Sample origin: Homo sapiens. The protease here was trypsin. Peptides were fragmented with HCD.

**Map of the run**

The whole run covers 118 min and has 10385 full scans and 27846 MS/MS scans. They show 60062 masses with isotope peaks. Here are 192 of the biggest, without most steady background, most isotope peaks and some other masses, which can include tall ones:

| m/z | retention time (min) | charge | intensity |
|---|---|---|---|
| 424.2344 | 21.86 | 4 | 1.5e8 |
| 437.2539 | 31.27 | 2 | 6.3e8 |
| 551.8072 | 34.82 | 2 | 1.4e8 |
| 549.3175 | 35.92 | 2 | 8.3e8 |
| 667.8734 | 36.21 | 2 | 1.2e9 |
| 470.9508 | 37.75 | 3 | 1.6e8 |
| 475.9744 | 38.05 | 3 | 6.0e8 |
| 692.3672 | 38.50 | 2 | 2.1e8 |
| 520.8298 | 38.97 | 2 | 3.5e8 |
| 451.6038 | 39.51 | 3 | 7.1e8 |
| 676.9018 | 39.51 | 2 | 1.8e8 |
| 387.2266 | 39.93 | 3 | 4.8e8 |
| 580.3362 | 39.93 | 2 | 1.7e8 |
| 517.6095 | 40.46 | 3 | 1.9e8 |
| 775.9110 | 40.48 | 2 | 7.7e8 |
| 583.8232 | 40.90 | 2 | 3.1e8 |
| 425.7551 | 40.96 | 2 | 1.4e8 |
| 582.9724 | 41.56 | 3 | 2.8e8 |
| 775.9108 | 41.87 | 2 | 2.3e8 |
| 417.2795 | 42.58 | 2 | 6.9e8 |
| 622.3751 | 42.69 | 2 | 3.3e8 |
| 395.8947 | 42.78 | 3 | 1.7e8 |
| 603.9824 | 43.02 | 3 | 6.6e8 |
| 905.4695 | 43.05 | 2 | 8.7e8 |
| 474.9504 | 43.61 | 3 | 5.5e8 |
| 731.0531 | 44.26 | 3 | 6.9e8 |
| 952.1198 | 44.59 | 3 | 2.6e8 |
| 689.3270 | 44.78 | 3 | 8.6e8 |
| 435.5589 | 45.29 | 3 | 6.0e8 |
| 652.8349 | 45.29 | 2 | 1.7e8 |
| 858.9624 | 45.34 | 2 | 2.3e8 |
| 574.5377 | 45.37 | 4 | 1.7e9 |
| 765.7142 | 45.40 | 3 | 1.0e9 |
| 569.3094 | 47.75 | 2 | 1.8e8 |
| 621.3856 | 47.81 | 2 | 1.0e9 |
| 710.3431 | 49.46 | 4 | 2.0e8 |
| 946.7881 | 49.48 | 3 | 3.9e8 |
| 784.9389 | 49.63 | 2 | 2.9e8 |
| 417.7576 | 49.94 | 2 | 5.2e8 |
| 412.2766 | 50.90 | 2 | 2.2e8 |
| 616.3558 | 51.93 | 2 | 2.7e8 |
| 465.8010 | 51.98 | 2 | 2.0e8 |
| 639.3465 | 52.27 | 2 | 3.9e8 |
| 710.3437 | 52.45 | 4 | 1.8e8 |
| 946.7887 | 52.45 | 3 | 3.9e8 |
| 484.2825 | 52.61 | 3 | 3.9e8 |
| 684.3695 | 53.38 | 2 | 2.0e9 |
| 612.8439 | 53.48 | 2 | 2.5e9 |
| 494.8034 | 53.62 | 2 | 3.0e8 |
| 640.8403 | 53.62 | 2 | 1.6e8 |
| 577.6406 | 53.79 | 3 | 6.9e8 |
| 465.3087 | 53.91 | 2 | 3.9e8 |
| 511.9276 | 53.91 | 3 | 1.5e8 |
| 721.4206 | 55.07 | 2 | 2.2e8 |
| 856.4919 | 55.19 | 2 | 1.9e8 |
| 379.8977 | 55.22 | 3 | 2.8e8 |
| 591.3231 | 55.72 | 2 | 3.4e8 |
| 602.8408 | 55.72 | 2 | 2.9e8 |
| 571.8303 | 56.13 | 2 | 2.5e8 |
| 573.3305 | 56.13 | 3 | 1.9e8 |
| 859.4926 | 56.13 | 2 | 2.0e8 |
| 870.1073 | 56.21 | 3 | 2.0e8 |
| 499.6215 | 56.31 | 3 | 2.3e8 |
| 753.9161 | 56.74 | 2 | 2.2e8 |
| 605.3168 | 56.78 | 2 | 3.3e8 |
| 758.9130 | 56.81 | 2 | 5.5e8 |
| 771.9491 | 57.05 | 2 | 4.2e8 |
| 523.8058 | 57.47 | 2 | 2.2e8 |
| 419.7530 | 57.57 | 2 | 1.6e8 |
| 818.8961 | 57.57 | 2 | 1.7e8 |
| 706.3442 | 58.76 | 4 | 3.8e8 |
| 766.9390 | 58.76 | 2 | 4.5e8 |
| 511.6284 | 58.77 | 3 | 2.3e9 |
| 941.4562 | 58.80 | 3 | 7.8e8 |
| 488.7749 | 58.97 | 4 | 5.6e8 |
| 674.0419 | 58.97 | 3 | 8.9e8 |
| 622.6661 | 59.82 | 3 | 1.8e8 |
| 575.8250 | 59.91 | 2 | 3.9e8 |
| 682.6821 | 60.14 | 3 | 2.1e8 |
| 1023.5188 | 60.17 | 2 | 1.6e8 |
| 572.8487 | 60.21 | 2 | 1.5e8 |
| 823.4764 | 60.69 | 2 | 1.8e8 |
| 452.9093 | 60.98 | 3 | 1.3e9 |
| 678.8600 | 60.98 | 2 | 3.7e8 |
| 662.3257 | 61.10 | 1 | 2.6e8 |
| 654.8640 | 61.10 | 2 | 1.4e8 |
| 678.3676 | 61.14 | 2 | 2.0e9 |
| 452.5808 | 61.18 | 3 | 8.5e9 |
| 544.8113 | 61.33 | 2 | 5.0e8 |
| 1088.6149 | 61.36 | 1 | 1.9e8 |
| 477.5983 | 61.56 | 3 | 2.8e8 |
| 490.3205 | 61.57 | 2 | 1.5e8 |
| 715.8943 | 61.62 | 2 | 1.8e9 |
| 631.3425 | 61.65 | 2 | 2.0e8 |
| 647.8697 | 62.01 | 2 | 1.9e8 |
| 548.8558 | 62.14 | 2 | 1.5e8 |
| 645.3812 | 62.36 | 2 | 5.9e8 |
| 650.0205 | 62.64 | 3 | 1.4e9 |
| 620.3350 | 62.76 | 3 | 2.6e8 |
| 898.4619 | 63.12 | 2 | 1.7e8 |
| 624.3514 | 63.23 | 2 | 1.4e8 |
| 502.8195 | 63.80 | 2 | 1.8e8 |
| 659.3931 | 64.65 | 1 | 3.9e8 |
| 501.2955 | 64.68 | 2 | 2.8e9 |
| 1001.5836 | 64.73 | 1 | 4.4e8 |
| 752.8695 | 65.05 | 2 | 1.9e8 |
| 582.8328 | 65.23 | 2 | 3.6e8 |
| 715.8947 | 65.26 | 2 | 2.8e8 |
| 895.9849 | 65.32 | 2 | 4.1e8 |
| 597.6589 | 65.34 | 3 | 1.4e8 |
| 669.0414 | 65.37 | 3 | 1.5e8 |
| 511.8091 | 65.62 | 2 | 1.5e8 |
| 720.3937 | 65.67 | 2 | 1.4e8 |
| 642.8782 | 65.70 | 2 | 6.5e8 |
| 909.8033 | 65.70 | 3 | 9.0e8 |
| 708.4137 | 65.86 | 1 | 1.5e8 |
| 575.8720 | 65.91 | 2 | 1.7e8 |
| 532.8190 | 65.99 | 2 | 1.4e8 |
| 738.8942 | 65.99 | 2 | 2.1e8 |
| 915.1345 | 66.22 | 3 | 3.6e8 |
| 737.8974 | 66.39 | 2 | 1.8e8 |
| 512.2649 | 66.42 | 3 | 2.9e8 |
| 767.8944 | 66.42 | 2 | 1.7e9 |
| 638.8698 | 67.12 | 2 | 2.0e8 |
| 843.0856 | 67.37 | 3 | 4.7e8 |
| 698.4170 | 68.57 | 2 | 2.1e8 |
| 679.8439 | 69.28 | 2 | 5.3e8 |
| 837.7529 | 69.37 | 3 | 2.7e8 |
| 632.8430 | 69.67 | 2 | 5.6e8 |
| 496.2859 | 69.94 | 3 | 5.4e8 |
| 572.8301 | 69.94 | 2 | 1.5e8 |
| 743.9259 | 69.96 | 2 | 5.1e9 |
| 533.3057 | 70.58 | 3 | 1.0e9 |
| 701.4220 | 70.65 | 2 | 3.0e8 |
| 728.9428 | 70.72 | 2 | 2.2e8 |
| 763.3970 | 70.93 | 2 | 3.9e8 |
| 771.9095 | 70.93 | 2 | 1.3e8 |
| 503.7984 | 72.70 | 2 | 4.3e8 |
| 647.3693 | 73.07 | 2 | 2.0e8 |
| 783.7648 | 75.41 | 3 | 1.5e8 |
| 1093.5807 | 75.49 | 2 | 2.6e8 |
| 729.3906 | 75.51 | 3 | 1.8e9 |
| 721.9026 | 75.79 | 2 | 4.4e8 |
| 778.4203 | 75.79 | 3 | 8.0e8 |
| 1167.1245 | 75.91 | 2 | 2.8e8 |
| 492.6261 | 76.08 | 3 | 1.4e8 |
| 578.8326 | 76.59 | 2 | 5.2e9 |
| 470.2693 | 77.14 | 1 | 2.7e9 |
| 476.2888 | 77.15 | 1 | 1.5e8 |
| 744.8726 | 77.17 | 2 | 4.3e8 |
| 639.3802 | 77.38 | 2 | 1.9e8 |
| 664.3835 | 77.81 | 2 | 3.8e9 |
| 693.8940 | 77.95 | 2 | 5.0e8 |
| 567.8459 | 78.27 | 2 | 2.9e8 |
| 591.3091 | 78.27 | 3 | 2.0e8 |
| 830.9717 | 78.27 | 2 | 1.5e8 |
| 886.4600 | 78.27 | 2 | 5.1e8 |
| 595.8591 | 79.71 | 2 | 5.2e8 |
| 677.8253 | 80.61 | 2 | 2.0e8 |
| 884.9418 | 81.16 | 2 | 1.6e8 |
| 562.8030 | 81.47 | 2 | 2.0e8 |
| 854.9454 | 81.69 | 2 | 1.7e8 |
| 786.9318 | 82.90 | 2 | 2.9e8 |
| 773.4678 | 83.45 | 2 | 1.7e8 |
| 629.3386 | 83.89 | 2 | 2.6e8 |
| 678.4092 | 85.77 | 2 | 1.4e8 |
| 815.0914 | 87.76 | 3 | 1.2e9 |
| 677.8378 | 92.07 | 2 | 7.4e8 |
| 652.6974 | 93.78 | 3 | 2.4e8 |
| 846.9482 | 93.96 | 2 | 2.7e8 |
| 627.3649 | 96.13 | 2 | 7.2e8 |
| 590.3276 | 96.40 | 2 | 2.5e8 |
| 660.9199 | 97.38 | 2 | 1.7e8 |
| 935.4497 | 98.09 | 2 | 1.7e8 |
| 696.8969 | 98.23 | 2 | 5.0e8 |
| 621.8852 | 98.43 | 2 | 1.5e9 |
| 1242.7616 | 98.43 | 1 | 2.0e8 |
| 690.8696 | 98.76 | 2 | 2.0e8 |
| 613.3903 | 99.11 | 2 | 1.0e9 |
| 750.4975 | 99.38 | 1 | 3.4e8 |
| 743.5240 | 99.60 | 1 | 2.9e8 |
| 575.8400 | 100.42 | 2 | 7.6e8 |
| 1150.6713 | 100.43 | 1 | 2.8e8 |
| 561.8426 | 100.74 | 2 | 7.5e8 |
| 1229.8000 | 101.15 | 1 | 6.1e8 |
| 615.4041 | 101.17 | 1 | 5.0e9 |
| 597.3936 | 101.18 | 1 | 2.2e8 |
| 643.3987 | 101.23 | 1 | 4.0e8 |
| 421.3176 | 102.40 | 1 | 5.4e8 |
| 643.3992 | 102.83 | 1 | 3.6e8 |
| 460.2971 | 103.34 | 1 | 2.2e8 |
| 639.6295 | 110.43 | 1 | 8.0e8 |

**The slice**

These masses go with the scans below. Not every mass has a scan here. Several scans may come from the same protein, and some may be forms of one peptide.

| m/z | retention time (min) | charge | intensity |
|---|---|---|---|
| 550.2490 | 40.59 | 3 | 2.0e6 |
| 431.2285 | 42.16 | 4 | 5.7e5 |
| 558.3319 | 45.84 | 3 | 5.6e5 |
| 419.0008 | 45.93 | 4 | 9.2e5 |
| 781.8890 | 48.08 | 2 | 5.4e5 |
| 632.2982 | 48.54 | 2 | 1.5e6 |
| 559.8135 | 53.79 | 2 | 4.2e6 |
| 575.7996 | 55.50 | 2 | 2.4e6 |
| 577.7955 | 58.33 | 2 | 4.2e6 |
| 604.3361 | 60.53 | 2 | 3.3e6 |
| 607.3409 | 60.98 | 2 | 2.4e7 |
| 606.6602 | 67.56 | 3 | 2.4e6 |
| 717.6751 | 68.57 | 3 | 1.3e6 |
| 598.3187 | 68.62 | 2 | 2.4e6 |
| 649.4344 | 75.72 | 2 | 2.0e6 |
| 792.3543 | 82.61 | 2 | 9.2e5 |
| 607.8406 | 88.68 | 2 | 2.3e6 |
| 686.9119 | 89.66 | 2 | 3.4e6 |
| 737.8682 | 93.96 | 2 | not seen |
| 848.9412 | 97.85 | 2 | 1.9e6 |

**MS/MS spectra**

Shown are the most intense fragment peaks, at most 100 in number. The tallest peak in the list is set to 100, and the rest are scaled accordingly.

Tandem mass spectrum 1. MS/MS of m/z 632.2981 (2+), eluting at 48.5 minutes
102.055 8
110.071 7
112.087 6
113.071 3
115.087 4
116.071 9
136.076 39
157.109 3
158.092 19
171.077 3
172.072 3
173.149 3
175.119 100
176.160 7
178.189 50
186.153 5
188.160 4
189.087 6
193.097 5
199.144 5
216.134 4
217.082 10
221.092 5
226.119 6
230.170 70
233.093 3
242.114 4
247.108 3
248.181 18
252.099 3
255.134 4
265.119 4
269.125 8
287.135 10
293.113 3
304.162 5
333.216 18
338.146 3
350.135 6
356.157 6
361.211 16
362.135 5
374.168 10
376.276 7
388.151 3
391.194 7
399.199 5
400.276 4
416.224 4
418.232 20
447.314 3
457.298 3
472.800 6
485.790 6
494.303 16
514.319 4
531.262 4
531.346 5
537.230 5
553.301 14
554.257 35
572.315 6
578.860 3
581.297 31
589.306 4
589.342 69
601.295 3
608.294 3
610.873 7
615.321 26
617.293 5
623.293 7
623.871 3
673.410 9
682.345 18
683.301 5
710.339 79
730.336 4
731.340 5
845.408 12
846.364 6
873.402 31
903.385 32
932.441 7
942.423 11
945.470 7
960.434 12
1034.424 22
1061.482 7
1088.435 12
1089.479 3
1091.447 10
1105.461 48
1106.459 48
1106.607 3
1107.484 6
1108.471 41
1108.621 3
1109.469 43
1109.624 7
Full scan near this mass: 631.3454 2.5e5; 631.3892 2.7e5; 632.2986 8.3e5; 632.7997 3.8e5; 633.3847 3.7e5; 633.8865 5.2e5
Marked peaks:
- 175.12: y(1) +R
- 304.16: y(2) +E
- 391.19: y(3) +S
- 554.26: y(4) +Y
- 683.30: y(5) +E
- 846.36: y(6) +Y
- 903.39: y(7) +G
- 361.21: b(1) +(+229.16)-M
- 418.23: b(2) +G
- 581.30: b(3) +Y
- 710.34: b(4) +E
- 873.40: b(5) +Y
- 960.43: b(6) +S
- 1089.48: b(7) +E
- 157.11: y(1)-H2O
- 158.09: y(1)-NH3
- 287.14: y(2)-NH3
- 374.17: y(3)-NH3
- 537.23: y(4)-NH3
- 942.42: b(6)-H2O
- 333.22: a(1)
- 553.30: a(3)
- 682.35: a(4)
- 845.41: a(5)
- 932.44: a(6)
- 1061.48: a(7)
- 623.29: p-H2O++
- 350.14: int. GYE
- 102.06: imm E
- 112.09: imm R-NH3
- 136.08: imm Y
- 230.17: intact tag
Suggested sequence: (+229.16)-MGYEYSER
Match confidence: very high, 99%

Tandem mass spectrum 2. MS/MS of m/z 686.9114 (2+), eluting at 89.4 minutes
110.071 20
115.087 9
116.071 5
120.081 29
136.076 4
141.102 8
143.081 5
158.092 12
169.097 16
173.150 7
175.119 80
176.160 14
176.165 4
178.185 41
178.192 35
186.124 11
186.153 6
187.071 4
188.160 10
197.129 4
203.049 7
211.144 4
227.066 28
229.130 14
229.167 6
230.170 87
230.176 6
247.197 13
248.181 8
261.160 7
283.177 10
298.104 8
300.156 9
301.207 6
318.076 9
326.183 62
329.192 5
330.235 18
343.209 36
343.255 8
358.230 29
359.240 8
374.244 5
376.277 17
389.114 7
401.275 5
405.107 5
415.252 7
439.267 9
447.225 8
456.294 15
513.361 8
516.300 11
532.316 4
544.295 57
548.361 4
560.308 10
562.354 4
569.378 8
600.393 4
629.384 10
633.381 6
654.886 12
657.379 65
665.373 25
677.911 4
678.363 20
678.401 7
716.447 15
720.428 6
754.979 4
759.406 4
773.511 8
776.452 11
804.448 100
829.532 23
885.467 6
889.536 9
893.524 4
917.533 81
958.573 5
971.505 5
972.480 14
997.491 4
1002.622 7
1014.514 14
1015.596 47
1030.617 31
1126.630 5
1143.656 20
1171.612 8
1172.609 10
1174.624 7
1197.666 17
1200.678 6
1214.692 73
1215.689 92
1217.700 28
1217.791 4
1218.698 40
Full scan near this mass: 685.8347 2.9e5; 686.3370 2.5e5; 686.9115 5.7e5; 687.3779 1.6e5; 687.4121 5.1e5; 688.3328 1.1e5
Marked peaks:
- 175.12: y(1) +R
- 343.21: y(3) +PA
- 456.29: y(4) +L
- 569.38: y(5) +L
- 716.45: y(6) +F
- 829.53: y(7) +I
- 958.57: y(8) +E
- 1015.60: y(9) +G
- 358.23: b(1) +(+229.16)-Q
- 415.25: b(2) +G
- 544.30: b(3) +E
- 657.38: b(4) +I
- 804.45: b(5) +F
- 917.53: b(6) +L
- 1030.62: b(7) +L
- 158.09: y(1)-NH3
- 229.13: y(2)-NH3
- 326.18: y(3)-NH3
- 439.27: y(4)-NH3
- 330.24: a(1)
- 516.30: a(3)
- 629.38: a(4)
- 776.45: a(5)
- 889.54: a(6)
- 1002.62: a(7)
- 677.91: p-H2O++
- 678.40: p-NH3++
- 141.10: int. PA-CO
- 169.10: int. PA
- 187.07: int. GE
- 211.14: int. LP
- 261.16: int. IF
- 300.16: int. GEI
- 374.24: int. IFL
- 447.23: int. GEIF
- 120.08: imm F
- 230.17: intact tag
Suggested sequence: (+229.16)-QGEIFLLPAR
Match confidence: very high, 99%

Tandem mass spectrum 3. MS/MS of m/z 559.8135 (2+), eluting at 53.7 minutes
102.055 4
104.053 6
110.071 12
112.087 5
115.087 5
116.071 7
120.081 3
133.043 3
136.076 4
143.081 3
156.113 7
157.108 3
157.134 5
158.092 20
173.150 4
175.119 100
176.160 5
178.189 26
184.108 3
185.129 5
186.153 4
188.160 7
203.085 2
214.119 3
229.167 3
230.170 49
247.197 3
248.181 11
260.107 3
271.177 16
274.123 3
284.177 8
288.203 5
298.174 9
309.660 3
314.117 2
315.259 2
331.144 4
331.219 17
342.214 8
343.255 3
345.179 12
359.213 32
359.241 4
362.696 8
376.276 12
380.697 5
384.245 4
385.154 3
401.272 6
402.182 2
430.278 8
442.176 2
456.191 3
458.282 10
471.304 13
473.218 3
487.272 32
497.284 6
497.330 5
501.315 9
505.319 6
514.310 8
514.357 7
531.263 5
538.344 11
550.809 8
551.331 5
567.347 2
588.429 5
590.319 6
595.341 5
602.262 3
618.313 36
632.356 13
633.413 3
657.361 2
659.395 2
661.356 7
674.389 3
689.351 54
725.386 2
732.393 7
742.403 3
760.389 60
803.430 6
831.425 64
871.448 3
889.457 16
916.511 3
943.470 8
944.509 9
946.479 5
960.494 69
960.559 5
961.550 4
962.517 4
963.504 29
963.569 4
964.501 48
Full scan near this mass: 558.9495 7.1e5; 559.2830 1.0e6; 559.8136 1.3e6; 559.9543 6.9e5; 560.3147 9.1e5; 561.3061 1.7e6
Marked peaks:
- 175.12: y(1) +R
- 288.20: y(2) +L
- 359.24: y(3) +A
- 430.28: y(4) +A
- 501.32: y(5) +A
- 632.36: y(6) +M
- 359.21: b(1) +(+229.16)-E
- 487.27: b(2) +Q
- 618.31: b(3) +M
- 689.35: b(4) +A
- 760.39: b(5) +A
- 831.43: b(6) +A
- 944.51: b(7) +L
- 157.11: y(1)-H2O
- 158.09: y(1)-NH3
- 271.18: y(2)-NH3
- 342.21: y(3)-NH3
- 331.22: a(1)
- 590.32: a(3)
- 661.36: a(4)
- 732.39: a(5)
- 803.43: a(6)
- 916.51: a(7)
- 550.81: p-H2O++
- 115.09: int. AA-CO
- 143.08: int. AA
- 157.13: int. AL-CO
- 185.13: int. AL
- 203.09: int. MA
- 214.12: int. AAA
- 260.11: int. QM
- 274.12: int. MAA
- 331.14: int. QMA
- 402.18: int. QMAA
- 102.06: imm E
- 104.05: imm M
- 112.09: imm R-NH3
- 230.17: intact tag
Suggested sequence: (+229.16)-EQMAAALR
Match confidence: very high, 99%

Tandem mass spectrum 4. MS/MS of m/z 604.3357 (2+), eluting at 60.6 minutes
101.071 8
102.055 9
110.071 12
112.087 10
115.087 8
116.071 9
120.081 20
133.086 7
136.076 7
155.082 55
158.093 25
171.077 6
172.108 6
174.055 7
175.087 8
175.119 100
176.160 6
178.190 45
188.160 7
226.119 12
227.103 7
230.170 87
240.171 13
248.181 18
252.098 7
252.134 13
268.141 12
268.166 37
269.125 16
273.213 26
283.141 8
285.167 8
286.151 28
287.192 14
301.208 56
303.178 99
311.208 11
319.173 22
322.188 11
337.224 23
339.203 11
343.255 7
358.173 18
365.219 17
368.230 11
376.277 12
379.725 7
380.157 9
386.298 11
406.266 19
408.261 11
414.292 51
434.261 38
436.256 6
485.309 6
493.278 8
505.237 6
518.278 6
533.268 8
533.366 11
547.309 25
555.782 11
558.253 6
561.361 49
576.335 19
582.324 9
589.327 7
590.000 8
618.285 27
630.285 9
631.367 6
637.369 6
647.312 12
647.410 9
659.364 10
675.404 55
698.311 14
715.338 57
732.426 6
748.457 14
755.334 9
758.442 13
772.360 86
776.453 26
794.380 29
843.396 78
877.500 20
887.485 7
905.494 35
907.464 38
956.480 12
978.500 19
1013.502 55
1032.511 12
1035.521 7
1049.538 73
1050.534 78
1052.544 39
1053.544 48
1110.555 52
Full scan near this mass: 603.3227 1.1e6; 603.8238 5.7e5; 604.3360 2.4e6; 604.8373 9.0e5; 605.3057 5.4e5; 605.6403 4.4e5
Marked peaks:
- 175.12: y(1) +R
- 303.18: y(2) +Q
- 533.27: y(4) +TE
- 647.31: y(5) +N
- 794.38: y(6) +F
- 907.46: y(7) +I
- 301.21: b(1) +(+229.16)-A
- 414.29: b(2) +I
- 561.36: b(3) +F
- 675.40: b(4) +N
- 776.45: b(5) +T
- 905.49: b(6) +E
- 158.09: y(1)-NH3
- 285.17: y(2)-H2O
- 286.15: y(2)-NH3
- 630.29: y(5)-NH3
- 758.44: b(5)-H2O
- 887.49: b(6)-H2O
- 273.21: a(1)
- 386.30: a(2)
- 533.37: a(3)
- 647.41: a(4)
- 748.46: a(5)
- 877.50: a(6)
- 101.07: imm Q
- 102.06: imm E
- 112.09: imm R-NH3
- 120.08: imm F
- 230.17: intact tag
Suggested sequence: (+229.16)-AIFNTEQR
Match confidence: low, 50%
Could also be: (+229.16)-ALFNTEQR, low, 50%
These differ only by I and L, which have the same mass.

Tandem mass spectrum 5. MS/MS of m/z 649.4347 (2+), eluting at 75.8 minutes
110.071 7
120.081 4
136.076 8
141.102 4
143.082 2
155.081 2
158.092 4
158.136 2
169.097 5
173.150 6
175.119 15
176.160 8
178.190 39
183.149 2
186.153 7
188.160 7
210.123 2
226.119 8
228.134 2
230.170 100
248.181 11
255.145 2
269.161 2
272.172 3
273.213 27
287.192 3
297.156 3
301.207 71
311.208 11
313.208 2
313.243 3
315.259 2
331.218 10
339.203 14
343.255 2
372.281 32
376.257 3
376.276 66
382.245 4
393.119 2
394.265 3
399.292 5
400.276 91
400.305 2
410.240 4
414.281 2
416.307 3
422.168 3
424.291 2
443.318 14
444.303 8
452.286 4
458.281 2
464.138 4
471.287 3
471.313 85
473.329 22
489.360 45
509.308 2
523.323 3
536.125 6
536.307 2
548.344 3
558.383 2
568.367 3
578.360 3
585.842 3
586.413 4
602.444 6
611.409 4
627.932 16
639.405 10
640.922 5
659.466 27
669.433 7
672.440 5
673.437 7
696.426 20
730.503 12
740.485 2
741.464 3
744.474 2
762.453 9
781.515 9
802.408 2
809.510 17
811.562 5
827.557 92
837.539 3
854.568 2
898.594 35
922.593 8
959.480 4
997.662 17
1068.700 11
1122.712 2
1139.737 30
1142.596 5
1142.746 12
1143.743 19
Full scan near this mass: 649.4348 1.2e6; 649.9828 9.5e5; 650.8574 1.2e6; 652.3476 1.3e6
Marked peaks:
- 376.28: y(1) +K(+229.16)
- 489.36: y(2) +L
- 602.44: y(3) +I
- 659.47: y(4) +G
- 730.50: y(5) +A
- 827.56: y(6) +P
- 414.28: y(6)++
- 898.59: y(7) +A
- 997.66: y(8) +V
- 301.21: b(1) +(+229.16)-A
- 400.28: b(2) +V
- 471.31: b(3) +A
- 568.37: b(4) +P
- 639.41: b(5) +A
- 696.43: b(6) +G
- 809.51: b(7) +I
- 922.59: b(8) +L
- 273.21: a(1)
- 372.28: a(2)
- 443.32: a(3)
- 611.41: a(5)
- 781.52: a(7)
- 640.92: p-NH3++
- 141.10: int. AP-CO
- 169.10: int. AP
- 226.12: int. PAG
- 297.16: int. APAG
- 339.20: int. VAPA
- 452.29: int. PAGIL
- 230.17: intact tag
Suggested sequence: (+229.16)-AVAPAGILK(+229.16)
Match confidence: very high, 99%

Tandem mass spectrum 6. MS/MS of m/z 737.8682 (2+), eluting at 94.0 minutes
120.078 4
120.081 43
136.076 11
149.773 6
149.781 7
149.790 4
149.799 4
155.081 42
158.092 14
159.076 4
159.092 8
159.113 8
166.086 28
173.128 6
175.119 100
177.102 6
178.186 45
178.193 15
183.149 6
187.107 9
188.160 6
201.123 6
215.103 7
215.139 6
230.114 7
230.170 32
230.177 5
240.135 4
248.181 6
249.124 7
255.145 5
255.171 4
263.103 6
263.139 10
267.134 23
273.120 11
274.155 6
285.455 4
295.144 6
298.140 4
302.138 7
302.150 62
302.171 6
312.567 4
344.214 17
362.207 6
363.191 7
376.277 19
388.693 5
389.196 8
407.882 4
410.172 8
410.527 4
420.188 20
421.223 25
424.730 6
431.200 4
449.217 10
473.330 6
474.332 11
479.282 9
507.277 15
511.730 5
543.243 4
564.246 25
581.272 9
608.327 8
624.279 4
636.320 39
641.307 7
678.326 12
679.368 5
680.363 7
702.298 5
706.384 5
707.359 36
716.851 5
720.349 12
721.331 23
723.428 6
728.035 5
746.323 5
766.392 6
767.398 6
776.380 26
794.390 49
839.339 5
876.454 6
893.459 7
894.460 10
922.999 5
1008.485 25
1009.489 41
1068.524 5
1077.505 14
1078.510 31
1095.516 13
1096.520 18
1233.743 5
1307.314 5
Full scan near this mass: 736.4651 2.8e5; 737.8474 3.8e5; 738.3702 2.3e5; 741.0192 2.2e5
Marked peaks:
- 166.09: y(1) +F
- 267.13: y(2) +T
- 344.21: b(1) +(+229.16)-N
- 507.28: b(2) +Y
- 636.32: b(3) +E
- 707.36: b(4) +A
- 794.39: b(5) +S
- 893.46: b(6) +V
- 1008.49: b(7) +D
- 1095.52: b(8) +S
- 249.12: y(2)-H2O
- 362.21: y(3)-H2O
- 776.38: b(5)-H2O
- 1077.51: b(8)-H2O
- 479.28: a(2)
- 608.33: a(3)
- 766.39: a(5)
- 302.14: int. SVD
- 302.17: int. SLT
- 120.08: imm F
- 136.08: imm Y
- 230.17: intact tag
Suggested sequence: (+229.16)-NYEASVDSLTF
Match confidence: very high, 99%

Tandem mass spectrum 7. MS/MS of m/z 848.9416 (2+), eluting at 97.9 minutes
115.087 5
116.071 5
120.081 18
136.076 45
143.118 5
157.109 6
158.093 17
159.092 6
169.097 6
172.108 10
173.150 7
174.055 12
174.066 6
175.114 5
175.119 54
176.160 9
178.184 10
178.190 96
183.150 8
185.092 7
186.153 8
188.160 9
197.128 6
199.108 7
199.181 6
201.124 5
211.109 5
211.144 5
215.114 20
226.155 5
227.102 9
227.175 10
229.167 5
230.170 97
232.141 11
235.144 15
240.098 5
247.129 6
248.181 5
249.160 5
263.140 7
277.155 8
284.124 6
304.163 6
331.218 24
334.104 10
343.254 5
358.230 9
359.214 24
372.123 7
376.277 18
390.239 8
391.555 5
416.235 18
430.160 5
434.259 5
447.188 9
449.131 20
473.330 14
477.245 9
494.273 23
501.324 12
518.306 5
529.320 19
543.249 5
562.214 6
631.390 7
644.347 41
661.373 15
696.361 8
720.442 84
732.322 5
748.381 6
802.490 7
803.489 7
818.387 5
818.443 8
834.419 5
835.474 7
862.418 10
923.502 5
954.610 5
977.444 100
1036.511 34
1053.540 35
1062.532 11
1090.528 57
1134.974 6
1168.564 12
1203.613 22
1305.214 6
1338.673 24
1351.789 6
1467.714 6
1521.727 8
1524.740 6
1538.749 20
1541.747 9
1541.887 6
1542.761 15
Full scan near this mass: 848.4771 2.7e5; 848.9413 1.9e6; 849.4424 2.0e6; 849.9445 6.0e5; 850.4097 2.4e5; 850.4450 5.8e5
Marked peaks:
- 175.12: y(1) +R
- 232.14: y(2) +G
- 494.27: y(4) +YV
- 720.44: y(6) +LI
- 835.47: y(7) +D
- 1053.54: y(8) +W(+31.99)
- 1168.56: y(9) +D
- 1338.67: y(11) +GL
- 359.21: b(1) +(+229.16)-E
- 416.24: b(2) +G
- 529.32: b(3) +L
- 644.35: b(4) +D
- 862.42: b(5) +W(+31.99)
- 977.44: b(6) +D
- 1090.53: b(7) +L
- 1203.61: b(8) +I
- 157.11: y(1)-H2O
- 158.09: y(1)-NH3
- 215.11: y(2)-NH3
- 477.25: y(4)-NH3
- 818.44: y(7)-NH3
- 1036.51: y(8)-NH3
- 331.22: a(1)
- 501.32: a(3)
- 834.42: a(5)
- 1062.53: a(7)
- 199.18: int. LI-CO
- 227.18: int. LI
- 235.14: int. YV-CO
- 249.16: int. IY-CO
- 263.14: int. YV
- 277.16: int. IY
- 334.10: int. DW(+31.99)
- 390.24: int. LIY
- 447.19: int. LDW(+31.99)
- 449.13: int. DW(+31.99)D
- 562.21: int. LDW(+31.99)D
- 136.08: imm Y
- 159.09: imm W
- 230.17: intact tag
Suggested sequence: (+229.16)-EGLDW(+31.99)DLIYVGR
Match confidence: high, 90%

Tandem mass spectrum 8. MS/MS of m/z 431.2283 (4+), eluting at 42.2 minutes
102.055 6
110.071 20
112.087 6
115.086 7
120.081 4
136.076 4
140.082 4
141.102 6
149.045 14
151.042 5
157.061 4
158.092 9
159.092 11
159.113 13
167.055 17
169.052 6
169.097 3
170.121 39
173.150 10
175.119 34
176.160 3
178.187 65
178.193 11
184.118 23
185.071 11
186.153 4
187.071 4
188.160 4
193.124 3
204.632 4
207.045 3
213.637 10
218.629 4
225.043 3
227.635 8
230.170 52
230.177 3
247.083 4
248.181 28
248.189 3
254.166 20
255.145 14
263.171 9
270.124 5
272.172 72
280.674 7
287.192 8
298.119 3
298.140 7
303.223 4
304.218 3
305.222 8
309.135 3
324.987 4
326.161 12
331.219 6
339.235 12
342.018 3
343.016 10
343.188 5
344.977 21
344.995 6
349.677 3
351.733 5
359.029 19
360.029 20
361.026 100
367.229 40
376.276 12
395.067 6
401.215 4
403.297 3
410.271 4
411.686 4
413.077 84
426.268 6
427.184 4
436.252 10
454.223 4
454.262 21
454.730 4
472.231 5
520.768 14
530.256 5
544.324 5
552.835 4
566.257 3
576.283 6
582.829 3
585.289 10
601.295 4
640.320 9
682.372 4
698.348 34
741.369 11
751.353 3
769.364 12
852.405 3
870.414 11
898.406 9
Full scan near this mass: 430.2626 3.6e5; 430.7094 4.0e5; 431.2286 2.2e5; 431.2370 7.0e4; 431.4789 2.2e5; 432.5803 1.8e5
Marked peaks:
- 175.12: y(1) +R
- 272.17: y(2) +P
- 401.22: y(3) +E
- 530.26: y(4) +E
- 601.30: y(5) +A
- 698.35: y(6) +P
- 349.68: y(6)++
- 520.77: y(8)++ +WR
- 585.29: y(9)++ +E
- 367.23: b(1) +(+229.16)-H
- 184.12: b(1)++
- 454.26: b(2) +S
- 227.64: b(2)++
- 682.37: b(4) +VE
- 158.09: y(1)-NH3
- 255.15: y(2)-NH3
- 576.28: y(9)-H2O++
- 436.25: b(2)-H2O
- 218.63: b(2)-H2O++
- 339.24: a(1)
- 426.27: a(2)
- 298.14: int. PAE
- 427.18: int. PAEE
- 454.22: int. EWR-H2O
- 472.23: int. EWR
- 102.06: imm E
- 110.07: imm H
- 112.09: imm R-NH3
- 159.09: imm W
- 230.17: intact tag
Suggested sequence: (+229.16)-HSVEWRPAEEPR
Match confidence: very high, 99%

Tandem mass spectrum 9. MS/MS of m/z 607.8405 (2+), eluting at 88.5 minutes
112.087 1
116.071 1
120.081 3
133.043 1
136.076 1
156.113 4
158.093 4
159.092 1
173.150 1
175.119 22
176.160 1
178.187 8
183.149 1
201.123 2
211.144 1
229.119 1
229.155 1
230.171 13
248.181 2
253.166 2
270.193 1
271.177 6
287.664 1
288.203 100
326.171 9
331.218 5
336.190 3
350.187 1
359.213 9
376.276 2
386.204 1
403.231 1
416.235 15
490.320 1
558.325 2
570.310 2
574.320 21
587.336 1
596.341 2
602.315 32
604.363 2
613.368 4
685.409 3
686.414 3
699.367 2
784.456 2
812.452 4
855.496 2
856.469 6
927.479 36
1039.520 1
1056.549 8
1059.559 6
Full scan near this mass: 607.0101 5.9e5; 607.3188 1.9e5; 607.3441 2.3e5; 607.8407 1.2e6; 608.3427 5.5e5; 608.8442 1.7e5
Marked peaks:
- 175.12: y(1) +R
- 288.20: y(2) +I
- 403.23: y(3) +D
- 613.37: y(5) +PL
- 856.47: y(7) +GW
- 359.21: b(1) +(+229.16)-E
- 416.24: b(2) +G
- 602.32: b(3) +W
- 699.37: b(4) +P
- 812.45: b(5) +L
- 927.48: b(6) +D
- 158.09: y(1)-NH3
- 270.19: y(2)-H2O
- 271.18: y(2)-NH3
- 386.20: y(3)-NH3
- 596.34: y(5)-NH3
- 331.22: a(1)
- 574.32: a(3)
- 784.46: a(5)
- 183.15: int. PL-CO
- 201.12: int. LD-CO
- 211.14: int. PL
- 229.12: int. LD
- 326.17: int. PLD
- 112.09: imm R-NH3
- 159.09: imm W
- 230.17: intact tag
Suggested sequence: (+229.16)-EGWPLDIR
Match confidence: very high, 99%

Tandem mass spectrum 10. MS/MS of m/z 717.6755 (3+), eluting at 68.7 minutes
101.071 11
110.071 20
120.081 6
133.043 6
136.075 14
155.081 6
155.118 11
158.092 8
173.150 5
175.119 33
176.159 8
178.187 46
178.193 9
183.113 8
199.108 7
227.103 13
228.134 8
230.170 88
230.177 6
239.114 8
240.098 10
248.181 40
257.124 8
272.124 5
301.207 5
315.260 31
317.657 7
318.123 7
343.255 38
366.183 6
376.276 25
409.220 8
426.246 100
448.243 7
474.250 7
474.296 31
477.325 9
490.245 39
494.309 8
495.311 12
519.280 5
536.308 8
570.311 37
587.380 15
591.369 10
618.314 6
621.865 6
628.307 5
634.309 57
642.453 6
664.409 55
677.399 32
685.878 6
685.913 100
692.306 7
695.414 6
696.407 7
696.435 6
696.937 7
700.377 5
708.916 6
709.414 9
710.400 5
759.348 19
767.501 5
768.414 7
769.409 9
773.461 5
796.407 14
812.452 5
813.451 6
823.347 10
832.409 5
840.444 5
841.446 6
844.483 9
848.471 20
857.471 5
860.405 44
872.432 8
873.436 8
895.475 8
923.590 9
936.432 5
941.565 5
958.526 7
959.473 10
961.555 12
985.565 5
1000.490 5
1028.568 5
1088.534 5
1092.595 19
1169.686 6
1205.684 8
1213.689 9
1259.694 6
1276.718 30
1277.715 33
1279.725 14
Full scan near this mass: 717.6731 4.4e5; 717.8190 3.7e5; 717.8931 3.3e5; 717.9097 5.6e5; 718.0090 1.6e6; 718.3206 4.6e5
Marked peaks:
- 175.12: y(1) +R
- 490.25: y(4) +PAM(+15.99)
- 692.31: y(6) +SD
- 823.35: y(7) +M
- 936.43: y(8) +I
- 301.21: b(1) +(+229.16)-A
- 448.24: b(2) +M(+15.99)
- 519.28: b(3) +A
- 634.31: b(4) +D
- 860.41: b(6) +PE
- 959.47: b(7) +V
- 158.09: y(1)-NH3
- 426.25: y(4)-CH4SO
- 628.31: y(6)-CH4SO
- 759.35: y(7)-CH4SO
- 872.43: y(8)-CH4SO
- 1000.49: y(9)-CH4SO
- 570.31: b(4)-CH4SO
- 796.41: b(6)-CH4SO
- 895.48: b(7)-CH4SO
- 832.41: a(6)
- 101.07: imm Q
- 230.17: intact tag
- 873.44: y(8)-CH4SO isotope
Suggested sequence: (+229.16)-AM(+15.99)ADPEVQQIMSDPAM(+15.99)R
Match confidence: very high, 99%

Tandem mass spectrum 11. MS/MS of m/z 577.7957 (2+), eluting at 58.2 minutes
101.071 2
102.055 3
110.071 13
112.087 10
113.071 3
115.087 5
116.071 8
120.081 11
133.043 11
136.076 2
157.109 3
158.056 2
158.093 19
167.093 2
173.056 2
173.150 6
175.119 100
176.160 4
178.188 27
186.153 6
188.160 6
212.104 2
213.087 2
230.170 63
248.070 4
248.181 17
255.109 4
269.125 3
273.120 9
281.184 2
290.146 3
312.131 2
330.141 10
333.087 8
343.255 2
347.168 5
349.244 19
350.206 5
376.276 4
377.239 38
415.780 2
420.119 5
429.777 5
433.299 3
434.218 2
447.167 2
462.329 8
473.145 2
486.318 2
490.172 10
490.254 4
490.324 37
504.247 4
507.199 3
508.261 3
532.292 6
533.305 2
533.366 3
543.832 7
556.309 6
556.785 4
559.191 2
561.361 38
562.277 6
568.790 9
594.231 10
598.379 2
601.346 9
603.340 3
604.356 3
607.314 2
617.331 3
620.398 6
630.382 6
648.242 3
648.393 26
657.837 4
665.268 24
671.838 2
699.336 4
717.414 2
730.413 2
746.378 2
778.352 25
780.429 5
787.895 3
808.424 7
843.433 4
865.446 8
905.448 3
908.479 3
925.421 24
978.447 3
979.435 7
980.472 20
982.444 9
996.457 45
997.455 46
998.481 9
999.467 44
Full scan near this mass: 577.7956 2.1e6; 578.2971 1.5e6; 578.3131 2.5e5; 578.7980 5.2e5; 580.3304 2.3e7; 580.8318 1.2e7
Marked peaks:
- 175.12: y(1) +R
- 290.15: y(2) +D
- 347.17: y(3) +G
- 507.20: y(4) +C(+57.02)
- 594.23: y(5) +S
- 665.27: y(6) +A
- 778.35: y(7) +L
- 377.24: b(1) +(+229.16)-F
- 490.32: b(2) +L
- 561.36: b(3) +A
- 648.39: b(4) +S
- 808.42: b(5) +C(+57.02)
- 865.45: b(6) +G
- 980.47: b(7) +D
- 157.11: y(1)-H2O
- 158.09: y(1)-NH3
- 273.12: y(2)-NH3
- 330.14: y(3)-NH3
- 490.17: y(4)-NH3
- 648.24: y(6)-NH3
- 630.38: b(4)-H2O
- 349.24: a(1)
- 462.33: a(2)
- 533.37: a(3)
- 620.40: a(4)
- 780.43: a(5)
- 568.79: p-H2O++
- 173.06: int. GD
- 248.07: int. SC(+57.02)
- 333.09: int. C(+57.02)GD
- 420.12: int. SC(+57.02)GD
- 112.09: imm R-NH3
- 120.08: imm F
- 133.04: imm C(cam)
- 230.17: intact tag
Suggested sequence: (+229.16)-FLASC(+57.02)GDR
Match confidence: very high, 99%

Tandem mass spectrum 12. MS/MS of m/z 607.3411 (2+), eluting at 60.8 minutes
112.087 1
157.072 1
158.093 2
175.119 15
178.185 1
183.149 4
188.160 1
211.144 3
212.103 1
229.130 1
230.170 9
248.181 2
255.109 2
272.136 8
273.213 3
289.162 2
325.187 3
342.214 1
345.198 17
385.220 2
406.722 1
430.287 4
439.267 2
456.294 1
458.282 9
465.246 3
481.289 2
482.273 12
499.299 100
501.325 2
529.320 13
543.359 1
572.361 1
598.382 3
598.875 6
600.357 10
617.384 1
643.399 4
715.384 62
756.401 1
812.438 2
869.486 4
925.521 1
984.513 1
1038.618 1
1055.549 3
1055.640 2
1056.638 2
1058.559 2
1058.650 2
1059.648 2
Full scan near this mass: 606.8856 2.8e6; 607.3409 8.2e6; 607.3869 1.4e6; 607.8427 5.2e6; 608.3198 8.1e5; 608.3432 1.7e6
Marked peaks:
- 175.12: y(1) +R
- 289.16: y(2) +N
- 499.30: y(4) +PL
- 756.40: y(7) +AAD
- 869.49: y(8) +L
- 345.20: b(1) +(+229.16)-D
- 458.28: b(2) +L
- 529.32: b(3) +A
- 600.36: b(4) +A
- 715.38: b(5) +D
- 812.44: b(6) +P
- 925.52: b(7) +L
- 158.09: y(1)-NH3
- 272.14: y(2)-NH3
- 385.22: y(3)-NH3
- 481.29: y(4)-H2O
- 482.27: y(4)-NH3
- 430.29: a(2)
- 501.33: a(3)
- 572.36: a(4)
- 183.15: int. PL-CO
- 211.14: int. PL
- 325.19: int. PLN
- 112.09: imm R-NH3
- 230.17: intact tag
Suggested sequence: (+229.16)-DLAADPLNR
Match confidence: very high, 99%

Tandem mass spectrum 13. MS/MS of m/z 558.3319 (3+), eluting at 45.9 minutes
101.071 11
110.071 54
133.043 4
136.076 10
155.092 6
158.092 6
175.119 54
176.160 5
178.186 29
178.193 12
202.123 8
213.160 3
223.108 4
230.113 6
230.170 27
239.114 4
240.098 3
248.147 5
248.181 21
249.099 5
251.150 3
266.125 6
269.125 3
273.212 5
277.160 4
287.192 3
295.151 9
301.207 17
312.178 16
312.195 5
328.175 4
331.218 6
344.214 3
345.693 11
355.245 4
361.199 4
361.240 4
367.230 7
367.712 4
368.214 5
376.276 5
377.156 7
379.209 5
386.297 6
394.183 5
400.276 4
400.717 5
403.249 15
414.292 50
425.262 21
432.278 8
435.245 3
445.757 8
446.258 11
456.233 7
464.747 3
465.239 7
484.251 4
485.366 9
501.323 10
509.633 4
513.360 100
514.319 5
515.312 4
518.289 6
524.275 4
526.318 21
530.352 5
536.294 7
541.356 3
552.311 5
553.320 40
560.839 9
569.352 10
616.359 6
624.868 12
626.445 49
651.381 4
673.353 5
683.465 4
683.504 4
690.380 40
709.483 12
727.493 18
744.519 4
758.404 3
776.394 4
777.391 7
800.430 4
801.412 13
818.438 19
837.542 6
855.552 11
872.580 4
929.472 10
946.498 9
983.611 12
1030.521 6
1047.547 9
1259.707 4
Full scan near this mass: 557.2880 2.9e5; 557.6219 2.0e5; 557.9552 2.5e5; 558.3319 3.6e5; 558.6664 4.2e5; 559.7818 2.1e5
Marked peaks:
- 175.12: y(1) +R
- 312.18: y(2) +H
- 425.26: y(3) +I
- 553.32: y(4) +Q
- 690.38: y(5) +H
- 345.69: y(5)++
- 818.44: y(6) +Q
- 946.50: y(7) +Q
- 1047.55: y(8) +T
- 524.28: y(8)++
- 1259.71: y(10) +VI
- 301.21: b(1) +(+229.16)-A
- 414.29: b(2) +I
- 513.36: b(3) +V
- 626.45: b(4) +I
- 727.49: b(5) +T
- 855.55: b(6) +Q
- 983.61: b(7) +Q
- 560.84: b(8)++ +H
- 624.87: b(9)++ +Q
- 158.09: y(1)-NH3
- 295.15: y(2)-NH3
- 536.29: y(4)-NH3
- 673.35: y(5)-NH3
- 801.41: y(6)-NH3
- 929.47: y(7)-NH3
- 465.24: y(7)-NH3++
- 1030.52: y(8)-NH3
- 709.48: b(5)-H2O
- 837.54: b(6)-H2O
- 616.36: b(9)-NH3++
- 273.21: a(1)
- 386.30: a(2)
- 485.37: a(3)
- 213.16: int. IV
- 230.11: int. TQ
- 251.15: int. IH
- 266.13: int. QH
- 379.21: int. HQI
- 394.18: int. QQH
- 101.07: imm Q
- 110.07: imm H
- 230.17: intact tag
Suggested sequence: (+229.16)-AIVITQQHQIHR
Match confidence: very high, 99%

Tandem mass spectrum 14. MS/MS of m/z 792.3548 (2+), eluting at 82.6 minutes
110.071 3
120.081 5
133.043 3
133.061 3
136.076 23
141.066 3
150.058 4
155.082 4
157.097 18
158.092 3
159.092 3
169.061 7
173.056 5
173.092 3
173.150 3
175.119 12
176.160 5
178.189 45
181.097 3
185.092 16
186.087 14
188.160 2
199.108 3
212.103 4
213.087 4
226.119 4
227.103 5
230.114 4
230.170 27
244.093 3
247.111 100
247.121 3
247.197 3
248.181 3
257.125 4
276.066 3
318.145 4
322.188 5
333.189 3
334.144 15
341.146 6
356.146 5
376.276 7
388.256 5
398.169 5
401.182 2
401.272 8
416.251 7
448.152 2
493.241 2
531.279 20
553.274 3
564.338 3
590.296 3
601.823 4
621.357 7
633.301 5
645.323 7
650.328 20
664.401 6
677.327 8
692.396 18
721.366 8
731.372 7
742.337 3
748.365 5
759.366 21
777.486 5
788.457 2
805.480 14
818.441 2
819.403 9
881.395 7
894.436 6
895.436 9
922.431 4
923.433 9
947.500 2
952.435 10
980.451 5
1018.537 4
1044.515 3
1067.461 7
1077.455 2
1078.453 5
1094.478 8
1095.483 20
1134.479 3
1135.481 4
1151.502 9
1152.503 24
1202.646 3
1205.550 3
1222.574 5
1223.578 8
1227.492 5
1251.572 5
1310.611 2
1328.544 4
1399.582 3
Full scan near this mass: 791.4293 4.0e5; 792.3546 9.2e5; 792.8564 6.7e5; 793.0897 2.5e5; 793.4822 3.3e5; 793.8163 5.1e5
Marked peaks:
- 150.06: y(1) +M
- 247.11: y(2) +P
- 334.14: y(3) +S
- 416.25: b(1) +(+229.16)-W
- 531.28: b(2) +D
- 645.32: b(3) +N
- 759.37: b(4) +N
- 922.43: b(5) +Y
- 1094.48: b(7) +GD
- 1151.50: b(8) +G
- 742.34: b(4)-NH3
- 1077.46: b(7)-NH3
- 1134.48: b(8)-NH3
- 388.26: a(1)
- 731.37: a(4)
- 894.44: a(5)
- 136.08: imm Y
- 159.09: imm W
- 230.17: intact tag
- 1135.48: b(8)-NH3 isotope
Suggested sequence: (+229.16)-WDNNYGDGVSPM
Match confidence: very high, 99%

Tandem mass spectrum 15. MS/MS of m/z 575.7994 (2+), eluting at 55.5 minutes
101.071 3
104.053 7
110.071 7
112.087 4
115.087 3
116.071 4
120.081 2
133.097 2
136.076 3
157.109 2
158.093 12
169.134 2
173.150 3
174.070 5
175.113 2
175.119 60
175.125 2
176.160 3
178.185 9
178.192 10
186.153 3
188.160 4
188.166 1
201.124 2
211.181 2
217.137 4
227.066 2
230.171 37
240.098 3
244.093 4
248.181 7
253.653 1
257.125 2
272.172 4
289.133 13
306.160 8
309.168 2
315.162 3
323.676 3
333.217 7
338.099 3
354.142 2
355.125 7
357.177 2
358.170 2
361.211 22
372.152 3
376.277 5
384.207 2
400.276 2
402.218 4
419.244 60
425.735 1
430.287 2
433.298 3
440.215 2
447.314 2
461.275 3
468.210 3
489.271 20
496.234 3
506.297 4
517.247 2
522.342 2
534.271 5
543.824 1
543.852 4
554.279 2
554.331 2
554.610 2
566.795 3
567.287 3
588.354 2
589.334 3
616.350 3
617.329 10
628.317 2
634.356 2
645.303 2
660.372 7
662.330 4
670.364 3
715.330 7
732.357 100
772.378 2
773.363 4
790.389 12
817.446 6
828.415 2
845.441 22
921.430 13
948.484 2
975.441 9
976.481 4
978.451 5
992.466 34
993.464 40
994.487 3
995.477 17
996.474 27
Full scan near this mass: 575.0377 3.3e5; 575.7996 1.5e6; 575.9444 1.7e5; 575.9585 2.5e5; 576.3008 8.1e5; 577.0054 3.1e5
Marked peaks:
- 175.12: y(1) +R
- 306.16: y(2) +M
- 419.24: y(3) +L
- 534.27: y(4) +D
- 662.33: y(5) +Q
- 790.39: y(6) +Q
- 361.21: b(1) +(+229.16)-M
- 489.27: b(2) +Q
- 617.33: b(3) +Q
- 732.36: b(4) +D
- 845.44: b(5) +L
- 976.48: b(6) +M
- 157.11: y(1)-H2O
- 158.09: y(1)-NH3
- 289.13: y(2)-NH3
- 402.22: y(3)-NH3
- 517.25: y(4)-NH3
- 645.30: y(5)-NH3
- 772.38: y(6)-H2O
- 773.36: y(6)-NH3
- 715.33: b(4)-NH3
- 828.42: b(5)-NH3
- 333.22: a(1)
- 461.28: a(2)
- 589.33: a(3)
- 817.45: a(5)
- 948.48: a(6)
- 566.80: p-H2O++
- 567.29: p-NH3++
- 244.09: int. QD
- 257.13: int. QQ
- 357.18: int. QDL
- 372.15: int. QQD
- 101.07: imm Q
- 104.05: imm M
- 112.09: imm R-NH3
- 230.17: intact tag
Suggested sequence: (+229.16)-MQQDLMR
Match confidence: very high, 99%

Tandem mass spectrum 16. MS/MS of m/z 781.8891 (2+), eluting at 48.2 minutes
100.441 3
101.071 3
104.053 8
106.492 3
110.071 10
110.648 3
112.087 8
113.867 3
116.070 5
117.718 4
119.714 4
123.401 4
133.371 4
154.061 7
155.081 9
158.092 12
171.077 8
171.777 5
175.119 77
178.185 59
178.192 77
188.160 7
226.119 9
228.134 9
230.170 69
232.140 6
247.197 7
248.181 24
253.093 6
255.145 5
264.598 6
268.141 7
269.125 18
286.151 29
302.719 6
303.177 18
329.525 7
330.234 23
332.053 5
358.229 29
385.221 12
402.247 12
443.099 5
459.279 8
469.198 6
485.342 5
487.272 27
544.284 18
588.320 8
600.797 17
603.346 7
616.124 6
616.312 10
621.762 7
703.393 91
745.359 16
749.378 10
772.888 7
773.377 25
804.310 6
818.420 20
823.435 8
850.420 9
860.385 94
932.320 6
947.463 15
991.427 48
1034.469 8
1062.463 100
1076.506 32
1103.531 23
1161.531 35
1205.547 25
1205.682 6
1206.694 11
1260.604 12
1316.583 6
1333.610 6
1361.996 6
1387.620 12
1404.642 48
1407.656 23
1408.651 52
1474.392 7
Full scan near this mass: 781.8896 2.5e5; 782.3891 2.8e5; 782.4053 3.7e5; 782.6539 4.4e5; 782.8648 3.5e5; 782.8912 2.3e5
Marked peaks:
- 175.12: y(1) +R
- 303.18: y(2) +Q
- 402.25: y(3) +V
- 703.39: y(6) +MAV
- 818.42: y(7) +D
- 947.46: y(8) +E
- 1076.51: y(9) +E
- 1205.55: y(10) +E
- 358.23: b(1) +(+229.16)-Q
- 487.27: b(2) +E
- 616.31: b(3) +E
- 745.36: b(4) +E
- 860.39: b(5) +D
- 991.43: b(6) +M
- 1062.46: b(7) +A
- 1161.53: b(8) +V
- 1260.60: b(9) +V
- 158.09: y(1)-NH3
- 286.15: y(2)-NH3
- 385.22: y(3)-NH3
- 330.23: a(1)
- 459.28: a(2)
- 588.32: a(3)
- 1034.47: a(7)
- 772.89: p-H2O++
- 773.38: p-NH3++
- 228.13: int. VQ
- 101.07: imm Q
- 104.05: imm M
- 112.09: imm R-NH3
- 230.17: intact tag
Suggested sequence: (+229.16)-QEEEDMAVVQR
Match confidence: very high, 99%

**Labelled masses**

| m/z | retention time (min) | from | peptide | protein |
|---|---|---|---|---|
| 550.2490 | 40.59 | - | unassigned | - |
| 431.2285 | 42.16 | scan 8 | (+229.16)-HSVEWRPAEEPR | COLGALT1 |
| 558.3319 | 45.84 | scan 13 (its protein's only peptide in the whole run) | (+229.16)-AIVITQQHQIHR | NCOA5 (rests on one peptide) |
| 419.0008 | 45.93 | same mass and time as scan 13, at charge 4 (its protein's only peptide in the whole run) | (+229.16)-AIVITQQHQIHR | NCOA5 (rests on one peptide) |
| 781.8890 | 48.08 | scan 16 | (+229.16)-QEEEDMAVVQR | KANK3 |
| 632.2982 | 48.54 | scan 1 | (+229.16)-MGYEYSER | CFH |
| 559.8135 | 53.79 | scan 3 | (+229.16)-EQMAAALR | KANK3 |
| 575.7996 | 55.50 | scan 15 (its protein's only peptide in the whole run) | (+229.16)-MQQDLMR | COLEC12 (rests on one peptide) |
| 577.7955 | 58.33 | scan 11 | (+229.16)-FLASC(+57.02)GDR | TBL2 |
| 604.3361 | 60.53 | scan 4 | (+229.16)-AIFNTEQR (I or L uncertain) | DNM2 (or a close relative) |
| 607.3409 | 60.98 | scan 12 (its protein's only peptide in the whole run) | (+229.16)-DLAADPLNR | ARMC1 (rests on one peptide) |
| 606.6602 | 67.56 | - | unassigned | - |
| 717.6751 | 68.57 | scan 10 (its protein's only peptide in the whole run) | (+229.16)-AM(+15.99)ADPEVQQIMSDPAM(+15.99)R | STIP1 (rests on one peptide) |
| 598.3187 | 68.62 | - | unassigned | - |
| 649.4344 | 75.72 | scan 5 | (+229.16)-AVAPAGILK(+229.16) | KANK3 |
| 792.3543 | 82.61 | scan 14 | (+229.16)-WDNNYGDGVSPM | TGM2 |
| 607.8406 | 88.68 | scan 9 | (+229.16)-EGWPLDIR | ACO2 |
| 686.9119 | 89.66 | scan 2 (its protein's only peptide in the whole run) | (+229.16)-QGEIFLLPAR | HAAO (rests on one peptide) |
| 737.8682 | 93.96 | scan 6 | (+229.16)-NYEASVDSLTF | TGM2 |
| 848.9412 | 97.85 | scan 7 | (+229.16)-EGLDW(+31.99)DLIYVGR | COLGALT1 |

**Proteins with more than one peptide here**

- Scans 3, 5 and 16: 3 peptides of KN motif and ankyrin repeat domain-containing protein 3 (KANK3, Q6NY19). These scans cover residues 188-195, 438-446 and 671-681 of its 821 residues.
- Scans 6 and 14: 2 peptides of Protein-glutamine gamma-glutamyltransferase 2 (TGM2, P21980). These scans cover residues 49-59 and 241-252 of its 687 residues.
- Scans 7 and 8: 2 peptides of Procollagen galactosyltransferase 1 (COLGALT1, Q8NBJ5). These scans cover residues 113-124 and 458-469 of its 622 residues.